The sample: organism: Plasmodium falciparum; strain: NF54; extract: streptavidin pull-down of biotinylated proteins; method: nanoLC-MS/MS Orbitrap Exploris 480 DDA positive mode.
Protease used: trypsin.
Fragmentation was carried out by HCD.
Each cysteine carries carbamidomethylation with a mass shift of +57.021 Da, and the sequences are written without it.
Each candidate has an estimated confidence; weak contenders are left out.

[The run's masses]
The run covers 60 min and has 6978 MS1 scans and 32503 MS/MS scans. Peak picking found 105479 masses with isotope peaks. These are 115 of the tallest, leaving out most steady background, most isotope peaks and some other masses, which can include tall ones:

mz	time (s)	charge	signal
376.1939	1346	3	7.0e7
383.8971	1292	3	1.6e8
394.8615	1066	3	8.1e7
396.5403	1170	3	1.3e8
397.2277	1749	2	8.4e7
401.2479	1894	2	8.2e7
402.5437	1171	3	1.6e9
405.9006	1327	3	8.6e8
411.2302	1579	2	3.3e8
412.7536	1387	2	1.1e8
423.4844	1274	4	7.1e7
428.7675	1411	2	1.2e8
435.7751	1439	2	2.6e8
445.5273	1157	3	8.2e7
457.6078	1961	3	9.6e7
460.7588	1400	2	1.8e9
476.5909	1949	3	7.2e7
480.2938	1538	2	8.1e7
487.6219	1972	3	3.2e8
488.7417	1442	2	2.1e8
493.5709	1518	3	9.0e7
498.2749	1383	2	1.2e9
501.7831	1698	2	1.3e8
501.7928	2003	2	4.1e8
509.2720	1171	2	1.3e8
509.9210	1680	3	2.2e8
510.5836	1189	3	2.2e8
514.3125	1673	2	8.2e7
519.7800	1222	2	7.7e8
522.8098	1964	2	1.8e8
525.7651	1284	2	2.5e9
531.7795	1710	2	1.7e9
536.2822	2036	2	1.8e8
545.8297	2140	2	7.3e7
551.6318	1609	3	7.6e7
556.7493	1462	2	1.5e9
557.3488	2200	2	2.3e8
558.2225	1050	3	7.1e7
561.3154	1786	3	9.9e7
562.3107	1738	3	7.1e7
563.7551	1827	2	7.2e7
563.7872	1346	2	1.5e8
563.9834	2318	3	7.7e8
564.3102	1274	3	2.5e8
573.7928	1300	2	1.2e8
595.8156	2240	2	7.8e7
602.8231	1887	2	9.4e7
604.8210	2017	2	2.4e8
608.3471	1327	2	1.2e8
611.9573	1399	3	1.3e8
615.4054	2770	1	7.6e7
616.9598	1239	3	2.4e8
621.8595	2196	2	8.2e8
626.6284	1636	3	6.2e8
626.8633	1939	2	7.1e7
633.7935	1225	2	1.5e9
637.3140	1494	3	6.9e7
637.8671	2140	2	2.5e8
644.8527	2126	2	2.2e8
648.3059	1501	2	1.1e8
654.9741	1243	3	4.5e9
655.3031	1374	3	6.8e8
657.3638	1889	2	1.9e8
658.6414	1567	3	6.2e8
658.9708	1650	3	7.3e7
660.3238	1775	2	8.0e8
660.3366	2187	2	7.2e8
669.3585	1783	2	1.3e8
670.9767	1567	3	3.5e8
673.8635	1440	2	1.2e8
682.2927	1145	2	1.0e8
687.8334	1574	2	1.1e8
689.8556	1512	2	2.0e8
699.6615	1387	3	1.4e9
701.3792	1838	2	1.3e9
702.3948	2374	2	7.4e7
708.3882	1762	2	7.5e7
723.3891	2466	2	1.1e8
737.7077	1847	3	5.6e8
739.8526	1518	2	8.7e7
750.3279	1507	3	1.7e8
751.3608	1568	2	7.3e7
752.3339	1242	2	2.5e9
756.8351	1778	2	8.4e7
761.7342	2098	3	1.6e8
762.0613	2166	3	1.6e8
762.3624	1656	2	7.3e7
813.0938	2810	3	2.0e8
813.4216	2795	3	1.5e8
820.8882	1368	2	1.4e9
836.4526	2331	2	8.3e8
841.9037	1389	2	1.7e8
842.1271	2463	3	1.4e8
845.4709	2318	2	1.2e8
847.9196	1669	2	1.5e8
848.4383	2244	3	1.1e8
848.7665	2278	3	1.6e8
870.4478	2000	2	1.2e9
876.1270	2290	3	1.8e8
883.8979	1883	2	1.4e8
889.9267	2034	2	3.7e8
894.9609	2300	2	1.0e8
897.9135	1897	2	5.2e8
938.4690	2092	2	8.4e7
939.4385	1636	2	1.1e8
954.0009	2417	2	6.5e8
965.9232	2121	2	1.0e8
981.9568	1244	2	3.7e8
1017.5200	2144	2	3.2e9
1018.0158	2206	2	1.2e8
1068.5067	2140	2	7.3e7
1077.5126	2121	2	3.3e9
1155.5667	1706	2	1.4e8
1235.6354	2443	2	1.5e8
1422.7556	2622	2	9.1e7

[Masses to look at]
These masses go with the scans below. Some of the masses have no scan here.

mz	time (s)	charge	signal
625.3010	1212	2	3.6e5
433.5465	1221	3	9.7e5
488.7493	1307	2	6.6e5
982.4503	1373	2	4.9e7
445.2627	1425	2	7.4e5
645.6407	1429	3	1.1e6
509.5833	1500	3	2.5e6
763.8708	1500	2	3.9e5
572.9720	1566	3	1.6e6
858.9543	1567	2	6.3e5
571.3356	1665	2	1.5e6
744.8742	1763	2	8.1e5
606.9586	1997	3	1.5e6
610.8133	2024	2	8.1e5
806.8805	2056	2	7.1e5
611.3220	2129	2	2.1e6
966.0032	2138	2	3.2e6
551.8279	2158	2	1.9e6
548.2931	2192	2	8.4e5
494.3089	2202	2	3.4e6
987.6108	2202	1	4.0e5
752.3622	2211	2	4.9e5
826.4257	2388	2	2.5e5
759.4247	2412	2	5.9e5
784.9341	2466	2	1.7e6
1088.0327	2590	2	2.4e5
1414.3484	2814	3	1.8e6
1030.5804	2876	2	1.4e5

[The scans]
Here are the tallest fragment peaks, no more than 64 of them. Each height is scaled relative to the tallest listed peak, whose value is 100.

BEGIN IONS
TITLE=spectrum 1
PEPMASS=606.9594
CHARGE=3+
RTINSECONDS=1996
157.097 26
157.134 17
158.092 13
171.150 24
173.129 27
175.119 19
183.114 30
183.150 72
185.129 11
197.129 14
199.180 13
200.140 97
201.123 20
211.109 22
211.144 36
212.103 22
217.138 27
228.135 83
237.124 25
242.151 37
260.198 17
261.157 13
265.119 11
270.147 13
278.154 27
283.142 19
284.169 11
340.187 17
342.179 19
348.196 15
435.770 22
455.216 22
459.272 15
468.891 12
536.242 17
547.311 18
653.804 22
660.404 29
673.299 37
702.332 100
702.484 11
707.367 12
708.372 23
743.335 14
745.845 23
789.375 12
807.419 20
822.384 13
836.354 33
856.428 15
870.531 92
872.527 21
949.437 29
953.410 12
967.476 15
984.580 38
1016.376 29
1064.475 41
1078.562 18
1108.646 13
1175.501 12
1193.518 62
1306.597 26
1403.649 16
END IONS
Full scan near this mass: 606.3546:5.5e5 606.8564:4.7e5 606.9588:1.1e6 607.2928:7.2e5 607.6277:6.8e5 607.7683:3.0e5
Match: GALSSPLEDLYHEEMK, 0.99
Matched peaks:
278.154,y2
536.242,y4
673.299,y5
836.354,y6
949.437,y7
1064.475,y8
1193.518,y9
1306.597,y10
653.804,y10(2+)
1403.649,y11
702.332,y11(2+)
745.845,y12(2+)
242.151,b3
1175.501,y9-18
340.187,int(PLE)
455.216,int(PLED)

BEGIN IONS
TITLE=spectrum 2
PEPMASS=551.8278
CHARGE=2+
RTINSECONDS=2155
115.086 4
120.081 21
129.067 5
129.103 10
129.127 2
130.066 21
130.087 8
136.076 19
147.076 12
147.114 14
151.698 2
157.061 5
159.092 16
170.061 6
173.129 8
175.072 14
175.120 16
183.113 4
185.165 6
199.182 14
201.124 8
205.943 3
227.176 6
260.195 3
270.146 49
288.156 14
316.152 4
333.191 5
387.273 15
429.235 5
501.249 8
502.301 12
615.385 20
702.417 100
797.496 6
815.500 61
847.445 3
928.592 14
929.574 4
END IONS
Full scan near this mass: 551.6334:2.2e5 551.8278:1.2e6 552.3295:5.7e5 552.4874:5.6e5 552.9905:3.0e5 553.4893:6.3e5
Match: SSLLSLDIVR, 0.99
Matched peaks:
175.120,y1
387.273,y3
502.301,y4
615.385,y5
702.417,y6
815.500,y7
928.592,y8
175.072,b2
288.156,b3
797.496,y7-18
157.061,b2-18
270.146,b3-18
147.076,a2
173.129,int(SL-28)
183.113,int(SL-18)
199.182,int(LL-28)
201.124,int(SL)
227.176,int(LL)
316.152,int(SLD)
429.235,int(LSLD)

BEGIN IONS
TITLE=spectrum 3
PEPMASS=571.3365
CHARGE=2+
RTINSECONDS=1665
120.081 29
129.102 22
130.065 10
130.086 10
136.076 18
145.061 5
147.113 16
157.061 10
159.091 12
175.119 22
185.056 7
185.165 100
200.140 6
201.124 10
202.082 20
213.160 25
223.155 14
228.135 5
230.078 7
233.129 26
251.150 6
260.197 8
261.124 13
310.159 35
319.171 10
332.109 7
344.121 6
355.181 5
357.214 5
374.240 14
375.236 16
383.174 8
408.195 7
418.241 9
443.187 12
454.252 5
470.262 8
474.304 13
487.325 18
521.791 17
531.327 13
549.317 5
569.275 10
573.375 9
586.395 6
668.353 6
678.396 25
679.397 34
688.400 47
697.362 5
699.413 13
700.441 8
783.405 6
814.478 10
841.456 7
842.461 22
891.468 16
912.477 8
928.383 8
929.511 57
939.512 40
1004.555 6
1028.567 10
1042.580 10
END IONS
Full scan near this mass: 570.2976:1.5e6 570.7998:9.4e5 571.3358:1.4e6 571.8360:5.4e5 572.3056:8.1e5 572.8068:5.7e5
Match: LVDNNVLNIK, 0.99
Matched peaks:
147.113,y1
260.197,y2
374.240,y3
487.325,y4
586.395,y5
700.441,y6
814.478,y7
929.511,y8
1028.567,y9
213.160,b2
129.102,y1-18
130.086,y1-17
357.214,y3-17
912.477,y8-17
185.165,a2
344.121,int(DNN)
443.187,int(VDNN)

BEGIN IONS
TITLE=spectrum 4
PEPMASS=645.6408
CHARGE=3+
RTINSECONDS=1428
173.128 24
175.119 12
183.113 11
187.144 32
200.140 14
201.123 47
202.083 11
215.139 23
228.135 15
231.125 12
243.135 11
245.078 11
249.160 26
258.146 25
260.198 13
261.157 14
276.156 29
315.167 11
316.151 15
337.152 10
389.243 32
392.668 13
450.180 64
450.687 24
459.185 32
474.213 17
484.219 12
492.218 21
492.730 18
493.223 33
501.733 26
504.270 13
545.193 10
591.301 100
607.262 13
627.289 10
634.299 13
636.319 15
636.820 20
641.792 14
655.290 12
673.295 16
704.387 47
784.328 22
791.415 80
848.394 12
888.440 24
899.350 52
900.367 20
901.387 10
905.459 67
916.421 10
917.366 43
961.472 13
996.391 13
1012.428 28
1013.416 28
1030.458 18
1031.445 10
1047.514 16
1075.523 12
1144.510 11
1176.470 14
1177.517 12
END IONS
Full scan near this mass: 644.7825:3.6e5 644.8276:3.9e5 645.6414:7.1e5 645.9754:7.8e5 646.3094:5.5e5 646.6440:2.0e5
Match: EDKHYEDINSLSDIEK, 0.99
Matched peaks:
276.156,y2
389.243,y3
504.270,y4
591.301,y5
704.387,y6
791.415,y7
905.459,y8
245.078,b2
673.295,b5
337.152,b5(2+)
917.366,b7
459.185,b7(2+)
1030.458,b8
1144.510,b9
258.146,y2-18
888.440,y8-17
492.218,b4-18
655.290,b5-18
784.328,b6-18
392.668,b6-18(2+)
899.350,b7-18
450.180,b7-18(2+)
1012.428,b8-18
1013.416,b8-17
607.262,b10-18(2+)
173.128,int(SL-28)
183.113,int(SL-18)
200.140,int(IN-28)
201.123,int(SL)
202.083,int(NS)
215.139,int(IE-28)
228.135,int(IN)
243.135,int(IE)
315.167,int(INS)
316.151,int(LSD)

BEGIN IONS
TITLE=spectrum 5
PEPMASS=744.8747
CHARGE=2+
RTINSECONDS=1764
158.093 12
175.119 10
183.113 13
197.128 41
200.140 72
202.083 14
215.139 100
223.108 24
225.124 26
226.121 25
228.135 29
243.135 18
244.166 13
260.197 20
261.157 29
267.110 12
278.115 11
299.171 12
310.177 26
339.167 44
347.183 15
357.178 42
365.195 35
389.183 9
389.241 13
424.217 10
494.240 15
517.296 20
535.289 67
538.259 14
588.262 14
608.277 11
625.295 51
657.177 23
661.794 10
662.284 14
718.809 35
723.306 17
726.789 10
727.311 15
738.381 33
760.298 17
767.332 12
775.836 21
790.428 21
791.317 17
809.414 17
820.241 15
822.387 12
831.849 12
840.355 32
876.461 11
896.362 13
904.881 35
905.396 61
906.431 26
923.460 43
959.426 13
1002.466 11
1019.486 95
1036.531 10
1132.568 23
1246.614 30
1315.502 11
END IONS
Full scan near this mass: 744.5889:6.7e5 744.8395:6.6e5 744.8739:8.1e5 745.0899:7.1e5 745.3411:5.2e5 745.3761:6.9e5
Match: EININDCIQEIK, 0.99
Matched peaks:
260.197,y2
389.241,y3
517.296,y4
1019.486,y8
1132.568,y9
1246.614,y10
243.135,b2
357.178,b3
1002.466,y8-17
225.124,b2-18
339.167,b3-18
215.139,a2
Another precursor seems to contribute: NIHEGGDVHTDFNNEEMINAISNYNK (4+), giving b2 228.135, y2 261.157, b3 365.195, y3 424.217, b4 494.240, b6 608.277, y5 625.295, b7 723.306, y6 738.381, y7 809.414, y8 923.460

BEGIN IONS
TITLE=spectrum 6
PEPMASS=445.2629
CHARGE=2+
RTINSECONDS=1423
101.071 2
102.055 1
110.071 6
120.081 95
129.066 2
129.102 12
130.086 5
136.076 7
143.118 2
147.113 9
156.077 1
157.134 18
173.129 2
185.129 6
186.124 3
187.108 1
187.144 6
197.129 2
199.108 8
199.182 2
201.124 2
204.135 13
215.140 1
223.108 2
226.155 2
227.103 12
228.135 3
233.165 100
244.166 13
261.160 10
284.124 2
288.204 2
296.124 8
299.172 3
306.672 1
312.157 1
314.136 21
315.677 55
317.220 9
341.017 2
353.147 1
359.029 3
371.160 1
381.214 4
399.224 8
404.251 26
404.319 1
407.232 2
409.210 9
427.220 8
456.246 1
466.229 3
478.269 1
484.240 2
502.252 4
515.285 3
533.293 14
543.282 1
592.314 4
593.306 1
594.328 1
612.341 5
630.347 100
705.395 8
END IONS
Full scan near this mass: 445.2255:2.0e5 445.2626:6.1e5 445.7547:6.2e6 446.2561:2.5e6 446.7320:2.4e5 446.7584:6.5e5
Match: ALLNAYPK, 0.90
Matched peaks:
147.113,y1
244.166,y2
407.232,y3
478.269,y4
592.314,y5
705.395,y6
185.129,b2
129.102,y1-18
130.086,y1-17
226.155,y2-18
157.134,a2
136.076,imm Y

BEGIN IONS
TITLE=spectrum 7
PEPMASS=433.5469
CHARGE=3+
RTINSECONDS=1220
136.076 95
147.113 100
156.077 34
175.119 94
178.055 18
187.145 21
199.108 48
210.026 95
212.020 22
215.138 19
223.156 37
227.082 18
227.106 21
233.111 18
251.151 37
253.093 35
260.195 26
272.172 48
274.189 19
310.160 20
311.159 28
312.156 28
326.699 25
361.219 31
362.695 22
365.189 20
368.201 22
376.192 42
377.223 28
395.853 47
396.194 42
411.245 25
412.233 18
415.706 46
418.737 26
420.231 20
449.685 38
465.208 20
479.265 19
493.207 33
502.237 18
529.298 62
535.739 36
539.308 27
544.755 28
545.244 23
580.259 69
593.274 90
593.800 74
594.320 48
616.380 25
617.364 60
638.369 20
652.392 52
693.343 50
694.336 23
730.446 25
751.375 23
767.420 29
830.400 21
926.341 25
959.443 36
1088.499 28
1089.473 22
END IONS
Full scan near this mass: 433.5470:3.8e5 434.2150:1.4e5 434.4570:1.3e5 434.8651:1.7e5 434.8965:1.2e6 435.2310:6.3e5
Match: IPEEHICCIK, 0.99
Matched peaks:
147.113,y1
260.195,y2
420.231,y3
580.259,y4
693.343,y5
830.400,y6
415.706,y6(2+)
959.443,y7
1088.499,y8
544.755,y8(2+)
593.274,y9(2+)
395.853,y9(3+)
535.739,y8-18(2+)
493.207,int(PEEH)

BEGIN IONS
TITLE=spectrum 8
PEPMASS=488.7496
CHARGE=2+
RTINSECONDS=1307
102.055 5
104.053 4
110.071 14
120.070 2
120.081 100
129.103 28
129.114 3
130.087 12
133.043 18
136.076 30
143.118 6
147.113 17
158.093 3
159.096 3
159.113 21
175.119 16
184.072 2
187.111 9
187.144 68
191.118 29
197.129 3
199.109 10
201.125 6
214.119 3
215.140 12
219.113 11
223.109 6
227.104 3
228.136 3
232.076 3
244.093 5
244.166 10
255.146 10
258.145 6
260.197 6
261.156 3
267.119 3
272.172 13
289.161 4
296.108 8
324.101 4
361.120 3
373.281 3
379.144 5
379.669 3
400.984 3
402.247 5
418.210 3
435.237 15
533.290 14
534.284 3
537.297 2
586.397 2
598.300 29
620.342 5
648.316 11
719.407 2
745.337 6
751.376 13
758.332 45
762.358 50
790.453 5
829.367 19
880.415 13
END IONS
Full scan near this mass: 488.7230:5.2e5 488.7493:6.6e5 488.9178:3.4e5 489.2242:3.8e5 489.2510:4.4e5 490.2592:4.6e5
Match: TLNDMINR, 0.99
Matched peaks:
175.119,y1
289.161,y2
402.247,y3
533.290,y4
648.316,y5
762.358,y6
215.140,b2
158.093,y1-17
745.337,y6-17
197.129,b2-18
187.144,a2
361.120,int(NDM)
104.053,imm M
129.114,imm R
Another precursor seems to contribute: FACYYPR (2+), giving b2 219.113, y2 272.172, b3 379.144, y3 435.237, y4 598.300, y5 758.332, y6 829.367

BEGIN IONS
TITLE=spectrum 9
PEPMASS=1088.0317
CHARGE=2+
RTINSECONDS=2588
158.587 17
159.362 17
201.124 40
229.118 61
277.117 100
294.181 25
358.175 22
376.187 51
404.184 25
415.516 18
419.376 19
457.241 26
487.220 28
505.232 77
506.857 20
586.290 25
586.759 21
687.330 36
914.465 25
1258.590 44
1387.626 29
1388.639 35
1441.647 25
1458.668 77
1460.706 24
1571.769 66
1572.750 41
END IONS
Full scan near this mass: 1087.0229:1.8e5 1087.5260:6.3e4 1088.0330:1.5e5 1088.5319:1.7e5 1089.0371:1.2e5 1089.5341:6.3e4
Match: EVFEVLAENTENITEYFK, 0.99
Matched peaks:
294.181,y2
457.241,y3
586.290,y4
687.330,y5
914.465,y7
1258.590,y10
1387.626,y11
1458.668,y12
1571.769,y13
229.118,b2
376.187,b3
505.232,b4
1441.647,y12-17
358.175,b3-18
487.220,b4-18
1572.750,b14-17
201.124,a2
277.117,int(FE)
1388.639,y11 13C

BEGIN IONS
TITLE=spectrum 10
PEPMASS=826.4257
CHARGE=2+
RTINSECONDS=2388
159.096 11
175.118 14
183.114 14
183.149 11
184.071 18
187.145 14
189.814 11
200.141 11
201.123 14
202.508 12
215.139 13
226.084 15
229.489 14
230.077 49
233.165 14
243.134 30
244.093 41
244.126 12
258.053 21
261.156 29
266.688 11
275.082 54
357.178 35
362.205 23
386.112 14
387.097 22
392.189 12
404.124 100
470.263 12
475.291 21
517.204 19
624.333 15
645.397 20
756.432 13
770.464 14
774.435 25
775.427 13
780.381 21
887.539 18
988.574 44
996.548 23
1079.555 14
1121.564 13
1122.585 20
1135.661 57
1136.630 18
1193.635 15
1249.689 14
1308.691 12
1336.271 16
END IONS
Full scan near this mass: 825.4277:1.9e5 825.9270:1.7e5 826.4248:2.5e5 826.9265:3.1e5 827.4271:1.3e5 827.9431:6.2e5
Match: CNELFTIEAVITNK, 0.99
Matched peaks:
261.156,y2
362.205,y3
475.291,y4
645.397,y6
774.435,y7
988.574,y9
275.082,b2
404.124,b3
517.204,b4
244.126,y2-17
756.432,y7-18
258.053,b2-17
386.112,b3-18
387.097,b3-17
357.178,int(NEL)

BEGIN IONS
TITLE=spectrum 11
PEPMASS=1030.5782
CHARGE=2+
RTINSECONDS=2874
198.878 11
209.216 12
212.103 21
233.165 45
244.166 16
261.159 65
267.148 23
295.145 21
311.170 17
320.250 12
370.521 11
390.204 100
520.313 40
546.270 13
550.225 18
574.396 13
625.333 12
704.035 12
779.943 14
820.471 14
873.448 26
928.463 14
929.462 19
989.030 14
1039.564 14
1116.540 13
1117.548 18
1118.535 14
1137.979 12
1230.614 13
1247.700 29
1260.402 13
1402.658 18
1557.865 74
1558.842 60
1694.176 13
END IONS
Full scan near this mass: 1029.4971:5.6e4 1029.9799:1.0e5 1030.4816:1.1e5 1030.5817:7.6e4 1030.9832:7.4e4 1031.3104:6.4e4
Match: FIEIPNVSNILSNVPYLK, 0.90
Matched peaks:
520.313,y4
1247.700,y11
1557.865,y14
261.159,b2
390.204,b3
233.165,a2
212.103,int(PN)
311.170,int(PNV)
625.333,int(PNVSNI)

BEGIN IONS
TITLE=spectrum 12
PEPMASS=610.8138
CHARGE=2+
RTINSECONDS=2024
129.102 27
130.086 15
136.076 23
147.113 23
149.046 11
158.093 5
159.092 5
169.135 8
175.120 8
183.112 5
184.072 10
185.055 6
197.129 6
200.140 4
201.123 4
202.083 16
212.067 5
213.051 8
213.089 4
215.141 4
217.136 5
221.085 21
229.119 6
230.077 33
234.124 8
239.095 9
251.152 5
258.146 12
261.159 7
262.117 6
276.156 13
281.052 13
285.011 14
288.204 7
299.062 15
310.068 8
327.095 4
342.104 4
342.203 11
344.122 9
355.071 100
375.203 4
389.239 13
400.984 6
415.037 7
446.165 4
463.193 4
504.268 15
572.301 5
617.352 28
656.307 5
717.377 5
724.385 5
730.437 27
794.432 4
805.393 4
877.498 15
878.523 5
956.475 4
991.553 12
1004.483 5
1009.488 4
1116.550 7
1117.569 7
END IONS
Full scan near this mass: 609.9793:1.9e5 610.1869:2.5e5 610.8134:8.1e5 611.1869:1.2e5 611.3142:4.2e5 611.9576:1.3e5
Match: NDNFLLDIEK, 0.99
Matched peaks:
147.113,y1
276.156,y2
389.239,y3
504.268,y4
617.352,y5
730.437,y6
877.498,y7
991.553,y8
230.077,b2
344.122,b3
129.102,y1-18
130.086,y1-17
258.146,y2-18
212.067,b2-18
213.051,b2-17
327.095,b3-17
202.083,a2
342.203,int(LLD)
375.203,int(NFL)

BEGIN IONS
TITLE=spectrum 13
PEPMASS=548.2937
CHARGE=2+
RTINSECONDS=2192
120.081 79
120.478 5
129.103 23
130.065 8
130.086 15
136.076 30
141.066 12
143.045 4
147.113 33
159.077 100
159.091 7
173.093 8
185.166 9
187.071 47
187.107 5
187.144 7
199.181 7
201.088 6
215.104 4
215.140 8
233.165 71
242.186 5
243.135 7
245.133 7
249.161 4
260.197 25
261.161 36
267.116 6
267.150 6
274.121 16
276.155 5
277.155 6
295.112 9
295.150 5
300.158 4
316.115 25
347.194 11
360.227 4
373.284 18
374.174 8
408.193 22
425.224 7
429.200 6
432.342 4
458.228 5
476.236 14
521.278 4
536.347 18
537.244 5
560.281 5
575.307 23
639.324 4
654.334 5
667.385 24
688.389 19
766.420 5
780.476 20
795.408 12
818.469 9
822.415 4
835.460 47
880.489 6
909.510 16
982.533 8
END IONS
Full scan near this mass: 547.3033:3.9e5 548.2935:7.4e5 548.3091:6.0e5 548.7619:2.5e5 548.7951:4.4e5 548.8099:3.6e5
Match: DAELMYLLK, 0.99
Matched peaks:
147.113,y1
260.197,y2
373.284,y3
536.347,y4
667.385,y5
780.476,y6
909.510,y7
187.071,b2
316.115,b3
429.200,b4
129.103,y1-18
130.086,y1-17
242.186,y2-18
159.077,a2
374.174,int(ELM)
408.193,int(LMY)
521.278,int(LMYL)
136.076,imm Y
Another precursor seems to contribute: LFFLVEAEK (2+), giving b2 261.161, y2 276.155, y3 347.194, y4 476.236, y5 575.307, y6 688.389, y7 835.460, y8 982.533

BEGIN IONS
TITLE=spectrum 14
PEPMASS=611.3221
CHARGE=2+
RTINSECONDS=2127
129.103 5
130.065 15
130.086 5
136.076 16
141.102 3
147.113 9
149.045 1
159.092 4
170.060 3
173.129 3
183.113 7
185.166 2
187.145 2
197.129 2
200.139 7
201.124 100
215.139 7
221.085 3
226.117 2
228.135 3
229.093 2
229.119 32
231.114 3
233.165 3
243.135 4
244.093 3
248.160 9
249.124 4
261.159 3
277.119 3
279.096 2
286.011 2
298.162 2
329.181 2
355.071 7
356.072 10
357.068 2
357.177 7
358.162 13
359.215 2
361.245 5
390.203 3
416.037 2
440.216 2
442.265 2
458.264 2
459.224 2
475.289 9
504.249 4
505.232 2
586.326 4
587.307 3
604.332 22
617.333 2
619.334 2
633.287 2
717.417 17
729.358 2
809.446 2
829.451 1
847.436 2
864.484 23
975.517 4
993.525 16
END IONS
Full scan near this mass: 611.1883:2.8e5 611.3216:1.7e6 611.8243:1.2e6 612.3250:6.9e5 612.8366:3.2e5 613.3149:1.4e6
Match: DLEFIENITK, 0.99
Matched peaks:
147.113,y1
248.160,y2
361.245,y3
475.289,y4
604.332,y5
717.417,y6
359.215,y6(2+)
864.484,y7
993.525,y8
229.119,b2
358.162,b3
505.232,b4
129.103,y1-18
130.086,y1-17
458.264,y4-17
586.326,y5-18
587.307,y5-17
975.517,y8-18
201.124,a2
187.145,int(IT-28)
197.129,int(IT-18)
200.139,int(NI-28)
215.139,int(IT)
228.135,int(NI)
233.165,int(FI-28)
243.135,int(LE)
244.093,int(EN)
249.124,int(EF-28)
261.159,int(FI)
277.119,int(EF)
329.181,int(NIT)
357.177,int(IEN)
390.203,int(LEF)
504.249,int(FIEN)

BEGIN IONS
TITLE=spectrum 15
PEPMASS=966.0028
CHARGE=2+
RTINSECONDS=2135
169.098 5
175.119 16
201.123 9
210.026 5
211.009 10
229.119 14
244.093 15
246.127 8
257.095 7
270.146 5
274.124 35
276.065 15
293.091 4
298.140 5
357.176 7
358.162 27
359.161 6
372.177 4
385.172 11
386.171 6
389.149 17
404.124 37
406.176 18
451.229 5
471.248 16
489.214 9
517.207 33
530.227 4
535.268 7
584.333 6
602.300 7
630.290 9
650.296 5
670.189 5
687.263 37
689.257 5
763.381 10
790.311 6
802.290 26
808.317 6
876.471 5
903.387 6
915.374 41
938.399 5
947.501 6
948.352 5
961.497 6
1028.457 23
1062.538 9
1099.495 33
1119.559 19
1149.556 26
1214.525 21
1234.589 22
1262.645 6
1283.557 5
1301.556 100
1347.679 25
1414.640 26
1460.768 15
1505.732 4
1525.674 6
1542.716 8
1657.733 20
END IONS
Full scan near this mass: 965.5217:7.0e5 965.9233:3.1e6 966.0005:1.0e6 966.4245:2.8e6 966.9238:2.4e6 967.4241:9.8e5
Match: VEEIIIDGTGK[Biotin]VFER, 0.85; else another sequence or form, 0.15
Matched peaks:
175.119,y1
451.229,y3
961.497,y6
1062.538,y7
1119.559,y8
1234.589,y9
1347.679,y10
1460.768,y11
229.119,b2
358.162,b3
471.248,b4
584.333,b5
201.123,a2
372.177,int(EEI)

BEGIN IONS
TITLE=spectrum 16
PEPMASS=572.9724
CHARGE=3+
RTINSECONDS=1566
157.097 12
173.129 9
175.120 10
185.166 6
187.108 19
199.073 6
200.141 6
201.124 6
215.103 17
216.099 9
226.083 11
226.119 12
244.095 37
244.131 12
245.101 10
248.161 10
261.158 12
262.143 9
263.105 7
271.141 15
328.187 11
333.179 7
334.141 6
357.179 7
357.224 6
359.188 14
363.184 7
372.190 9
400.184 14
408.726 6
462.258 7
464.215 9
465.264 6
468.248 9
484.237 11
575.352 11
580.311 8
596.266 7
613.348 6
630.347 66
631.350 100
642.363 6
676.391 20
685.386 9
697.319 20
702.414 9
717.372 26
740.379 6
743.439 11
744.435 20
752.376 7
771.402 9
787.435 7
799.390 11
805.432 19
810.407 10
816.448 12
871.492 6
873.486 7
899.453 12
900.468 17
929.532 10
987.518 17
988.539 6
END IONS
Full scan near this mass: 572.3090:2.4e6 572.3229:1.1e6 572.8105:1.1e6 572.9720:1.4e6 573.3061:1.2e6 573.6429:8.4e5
Match: DKLAEQNLETLDVTK, 0.90
Matched peaks:
248.161,y2
462.258,y4
676.391,y6
805.432,y7
244.131,b2
799.390,b7
787.435,y7-18
226.119,b2-18
Another precursor seems to contribute: SLRPTSEQLQSLNLK (3+), giving b2 201.124, b3 357.224, b6 642.363, y6 702.414, b7 771.402

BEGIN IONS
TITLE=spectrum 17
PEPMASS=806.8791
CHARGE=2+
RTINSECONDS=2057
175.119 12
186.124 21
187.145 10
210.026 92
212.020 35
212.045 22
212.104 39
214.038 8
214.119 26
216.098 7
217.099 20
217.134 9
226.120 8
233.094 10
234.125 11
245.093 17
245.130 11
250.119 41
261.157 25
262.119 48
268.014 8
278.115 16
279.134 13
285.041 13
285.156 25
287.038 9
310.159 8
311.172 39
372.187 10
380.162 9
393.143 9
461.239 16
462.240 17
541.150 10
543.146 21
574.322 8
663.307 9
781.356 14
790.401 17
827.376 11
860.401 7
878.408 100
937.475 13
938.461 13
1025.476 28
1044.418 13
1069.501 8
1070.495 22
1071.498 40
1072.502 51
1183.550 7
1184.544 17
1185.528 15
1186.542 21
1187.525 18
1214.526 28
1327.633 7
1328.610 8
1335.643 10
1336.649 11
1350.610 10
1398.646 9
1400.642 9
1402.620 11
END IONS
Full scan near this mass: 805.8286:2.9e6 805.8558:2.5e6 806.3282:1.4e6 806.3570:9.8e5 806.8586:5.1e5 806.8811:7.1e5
Match: NYPNVFPPFTCEK, 0.90
Matched peaks:
781.356,y6
878.408,y7
1025.476,y8
1335.643,y11
278.115,b2
860.401,y7-18
250.119,a2
1336.649,y11 13C

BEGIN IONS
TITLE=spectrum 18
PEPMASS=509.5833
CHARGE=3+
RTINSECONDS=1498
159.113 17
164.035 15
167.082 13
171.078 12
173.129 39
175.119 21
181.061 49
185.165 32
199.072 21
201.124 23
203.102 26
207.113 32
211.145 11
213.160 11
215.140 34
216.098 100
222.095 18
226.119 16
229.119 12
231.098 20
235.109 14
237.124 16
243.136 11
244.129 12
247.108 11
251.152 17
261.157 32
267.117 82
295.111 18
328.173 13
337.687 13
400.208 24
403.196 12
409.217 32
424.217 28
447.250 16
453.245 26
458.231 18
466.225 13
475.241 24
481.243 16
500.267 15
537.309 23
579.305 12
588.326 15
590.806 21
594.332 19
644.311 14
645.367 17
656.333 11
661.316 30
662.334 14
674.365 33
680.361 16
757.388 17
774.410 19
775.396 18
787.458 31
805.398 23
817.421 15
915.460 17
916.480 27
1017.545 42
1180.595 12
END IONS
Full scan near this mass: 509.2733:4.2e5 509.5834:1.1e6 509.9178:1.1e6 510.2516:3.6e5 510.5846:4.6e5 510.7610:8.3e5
Match: SQMYTELHIYNK, 0.99
Matched peaks:
261.157,y2
424.217,y3
537.309,y4
674.365,y5
337.687,y5(2+)
787.458,y6
916.480,y7
1017.545,y8
1180.595,y9
590.806,y9(2+)
656.333,y10(2+)
216.098,b2
244.129,y2-17
500.267,y8-18(2+)
199.072,b2-17
481.243,int(TELH)

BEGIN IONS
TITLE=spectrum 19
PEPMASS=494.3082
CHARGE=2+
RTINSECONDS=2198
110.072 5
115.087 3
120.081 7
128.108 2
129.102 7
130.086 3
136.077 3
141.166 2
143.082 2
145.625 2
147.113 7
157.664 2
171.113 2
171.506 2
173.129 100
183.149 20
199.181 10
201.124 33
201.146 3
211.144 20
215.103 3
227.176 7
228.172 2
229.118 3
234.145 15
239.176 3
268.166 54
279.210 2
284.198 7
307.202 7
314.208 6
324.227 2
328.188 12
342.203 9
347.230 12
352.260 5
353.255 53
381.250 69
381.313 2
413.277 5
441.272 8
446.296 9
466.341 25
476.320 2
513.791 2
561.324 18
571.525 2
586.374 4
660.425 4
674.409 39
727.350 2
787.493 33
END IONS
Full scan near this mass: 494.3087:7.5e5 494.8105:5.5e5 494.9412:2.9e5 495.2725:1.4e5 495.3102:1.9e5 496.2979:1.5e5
Match: SLILDVLSK, 0.99
Matched peaks:
147.113,y1
234.145,y2
347.230,y3
446.296,y4
561.324,y5
674.409,y6
787.493,y7
201.124,b2
314.208,b3
129.102,y1-18
130.086,y1-17
173.129,a2
199.181,int(LI-28)
215.103,int(DV)
227.176,int(LI)
229.118,int(LD)
328.188,int(LDV)
342.203,int(ILD)
441.272,int(ILDV)

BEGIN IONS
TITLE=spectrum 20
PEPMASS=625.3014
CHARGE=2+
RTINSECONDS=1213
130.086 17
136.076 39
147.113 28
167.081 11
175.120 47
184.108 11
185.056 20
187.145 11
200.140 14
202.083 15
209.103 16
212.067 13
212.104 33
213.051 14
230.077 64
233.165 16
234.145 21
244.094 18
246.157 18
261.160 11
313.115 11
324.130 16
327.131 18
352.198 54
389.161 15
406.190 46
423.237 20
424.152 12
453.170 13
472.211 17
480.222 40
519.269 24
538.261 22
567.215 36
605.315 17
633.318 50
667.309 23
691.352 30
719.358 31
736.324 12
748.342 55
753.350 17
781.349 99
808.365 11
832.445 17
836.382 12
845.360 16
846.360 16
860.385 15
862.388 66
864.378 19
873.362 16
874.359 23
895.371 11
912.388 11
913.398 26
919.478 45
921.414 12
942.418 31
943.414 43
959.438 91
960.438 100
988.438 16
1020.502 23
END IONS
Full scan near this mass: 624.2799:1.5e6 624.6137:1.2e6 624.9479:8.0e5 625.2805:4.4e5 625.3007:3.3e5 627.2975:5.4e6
Match: DNTSLNEELSK, 0.99
Matched peaks:
147.113,y1
234.145,y2
605.315,y5
719.358,y6
832.445,y7
919.478,y8
230.077,b2
130.086,y1-17
212.067,b2-18
213.051,b2-17
313.115,b3-18
202.083,a2
Another precursor seems to contribute: TLHADENMPNDNICAR (3+), giving y1 175.120, y2 246.157, b3 352.198, y3 406.190, b4 423.237, y4 519.269, b5 538.261, y5 633.318, b6 667.309, y6 748.342, b7 781.349, y7 862.388, b8 912.388, y8 959.438

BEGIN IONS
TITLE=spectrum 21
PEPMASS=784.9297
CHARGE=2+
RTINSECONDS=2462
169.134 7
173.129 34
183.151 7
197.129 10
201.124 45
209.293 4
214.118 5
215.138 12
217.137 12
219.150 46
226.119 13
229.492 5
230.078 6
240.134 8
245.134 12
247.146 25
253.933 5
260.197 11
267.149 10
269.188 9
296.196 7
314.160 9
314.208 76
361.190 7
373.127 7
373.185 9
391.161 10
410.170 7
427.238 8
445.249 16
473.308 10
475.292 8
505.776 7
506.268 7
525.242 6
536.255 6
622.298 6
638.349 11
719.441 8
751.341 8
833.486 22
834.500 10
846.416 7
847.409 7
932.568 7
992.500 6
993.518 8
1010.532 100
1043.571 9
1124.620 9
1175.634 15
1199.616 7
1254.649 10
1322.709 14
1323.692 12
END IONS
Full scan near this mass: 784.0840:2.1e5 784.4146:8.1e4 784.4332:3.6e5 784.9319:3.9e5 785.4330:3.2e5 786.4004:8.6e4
Match: VFFDQVNFVNVIK, 0.99
Matched peaks:
260.197,y2
473.308,y4
719.441,y6
833.486,y7
932.568,y8
1175.634,y10
1322.709,y11
247.146,b2
1043.571,y9-17
219.150,a2
361.190,int(VNF)
391.161,int(FDQ)
410.170,int(FFD)

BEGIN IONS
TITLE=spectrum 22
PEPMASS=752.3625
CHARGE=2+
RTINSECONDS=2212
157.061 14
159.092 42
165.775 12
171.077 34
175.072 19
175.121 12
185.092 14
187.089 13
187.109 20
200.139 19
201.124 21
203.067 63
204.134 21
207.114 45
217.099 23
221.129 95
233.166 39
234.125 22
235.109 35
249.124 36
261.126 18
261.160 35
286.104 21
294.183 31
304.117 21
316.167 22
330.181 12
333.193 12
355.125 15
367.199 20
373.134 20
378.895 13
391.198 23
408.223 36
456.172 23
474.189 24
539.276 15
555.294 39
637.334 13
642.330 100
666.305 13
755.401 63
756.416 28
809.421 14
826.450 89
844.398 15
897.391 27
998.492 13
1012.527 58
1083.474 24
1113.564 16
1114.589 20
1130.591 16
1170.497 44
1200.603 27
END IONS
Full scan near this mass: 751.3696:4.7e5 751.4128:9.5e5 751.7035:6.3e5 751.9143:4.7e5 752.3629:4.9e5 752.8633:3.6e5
Match: SDTSTWAISFNFK, 0.99
Matched peaks:
294.183,y2
408.223,y3
555.294,y4
642.330,y5
755.401,y6
826.450,y7
1012.527,y8
1113.564,y9
1200.603,y10
203.067,b2
304.117,b3
391.198,y3-17
809.421,y7-17
286.104,b3-18
373.134,b4-18
474.189,b5-18
844.398,b8-18
175.072,a2
201.124,int(IS)
207.114,int(SF-28)
217.099,int(SF-18)
235.109,int(SF)
159.092,imm W

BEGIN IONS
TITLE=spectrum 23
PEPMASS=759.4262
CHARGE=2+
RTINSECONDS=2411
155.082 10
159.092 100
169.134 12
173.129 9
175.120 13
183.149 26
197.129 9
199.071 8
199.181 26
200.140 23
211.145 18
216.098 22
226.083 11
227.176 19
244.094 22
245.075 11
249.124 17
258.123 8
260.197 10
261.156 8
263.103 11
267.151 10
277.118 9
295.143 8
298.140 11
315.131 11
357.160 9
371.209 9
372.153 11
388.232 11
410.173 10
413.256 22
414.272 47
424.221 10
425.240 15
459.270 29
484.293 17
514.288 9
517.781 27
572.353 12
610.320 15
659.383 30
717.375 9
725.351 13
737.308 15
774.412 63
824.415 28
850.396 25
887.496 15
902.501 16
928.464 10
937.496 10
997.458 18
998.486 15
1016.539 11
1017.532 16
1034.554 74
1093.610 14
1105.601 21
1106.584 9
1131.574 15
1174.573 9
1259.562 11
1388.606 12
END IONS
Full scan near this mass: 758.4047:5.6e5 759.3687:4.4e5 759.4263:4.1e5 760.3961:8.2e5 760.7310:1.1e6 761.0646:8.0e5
Match: LLWAPIVDSVYNK, 0.99
Matched peaks:
261.156,y2
424.221,y3
610.320,y5
725.351,y6
824.415,y7
937.496,y8
1034.554,y9
517.781,y9(2+)
1105.601,y10
227.176,b2
413.256,b3
484.293,b4
1016.539,y9-18
1017.532,y9-17
199.181,a2
371.209,int(LWA)
425.240,int(PIVD)
159.092,imm W
Another precursor seems to contribute: ENHPCVIFFDEIDSIAVNR (3+), giving y1 175.120, b2 244.094, y3 388.232, y4 459.270, y5 572.353, y6 659.383, b6 737.308, y7 774.412, b7 850.396, y8 887.496, b8 997.458, y10 1131.574, b10 1259.562, b11 1388.606

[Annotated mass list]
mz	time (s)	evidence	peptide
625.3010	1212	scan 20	DNTSLNEELSK
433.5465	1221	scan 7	IPEEHICCIK
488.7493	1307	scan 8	TLNDMINR
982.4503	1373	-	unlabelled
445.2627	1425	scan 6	ALLNAYPK
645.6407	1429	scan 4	EDKHYEDINSLSDIEK
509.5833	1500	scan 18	SQMYTELHIYNK
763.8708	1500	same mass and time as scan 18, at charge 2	SQMYTELHIYNK
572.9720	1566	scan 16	DKLAEQNLETLDVTK
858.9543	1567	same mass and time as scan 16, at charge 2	DKLAEQNLETLDVTK
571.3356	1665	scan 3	LVDNNVLNIK
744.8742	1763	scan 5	EININDCIQEIK
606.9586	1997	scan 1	GALSSPLEDLYHEEMK
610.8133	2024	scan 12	NDNFLLDIEK
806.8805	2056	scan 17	NYPNVFPPFTCEK
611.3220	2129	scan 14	DLEFIENITK
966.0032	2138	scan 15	VEEIIIDGTGK[Biotin]VFER
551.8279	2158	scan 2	SSLLSLDIVR
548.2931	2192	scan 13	DAELMYLLK
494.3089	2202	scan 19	SLILDVLSK
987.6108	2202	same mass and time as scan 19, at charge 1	SLILDVLSK
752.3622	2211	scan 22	SDTSTWAISFNFK
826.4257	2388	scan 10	CNELFTIEAVITNK
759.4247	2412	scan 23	LLWAPIVDSVYNK
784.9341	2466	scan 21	VFFDQVNFVNVIK
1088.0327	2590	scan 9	EVFEVLAENTENITEYFK
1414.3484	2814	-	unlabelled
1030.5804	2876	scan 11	FIEIPNVSNILSNVPYLK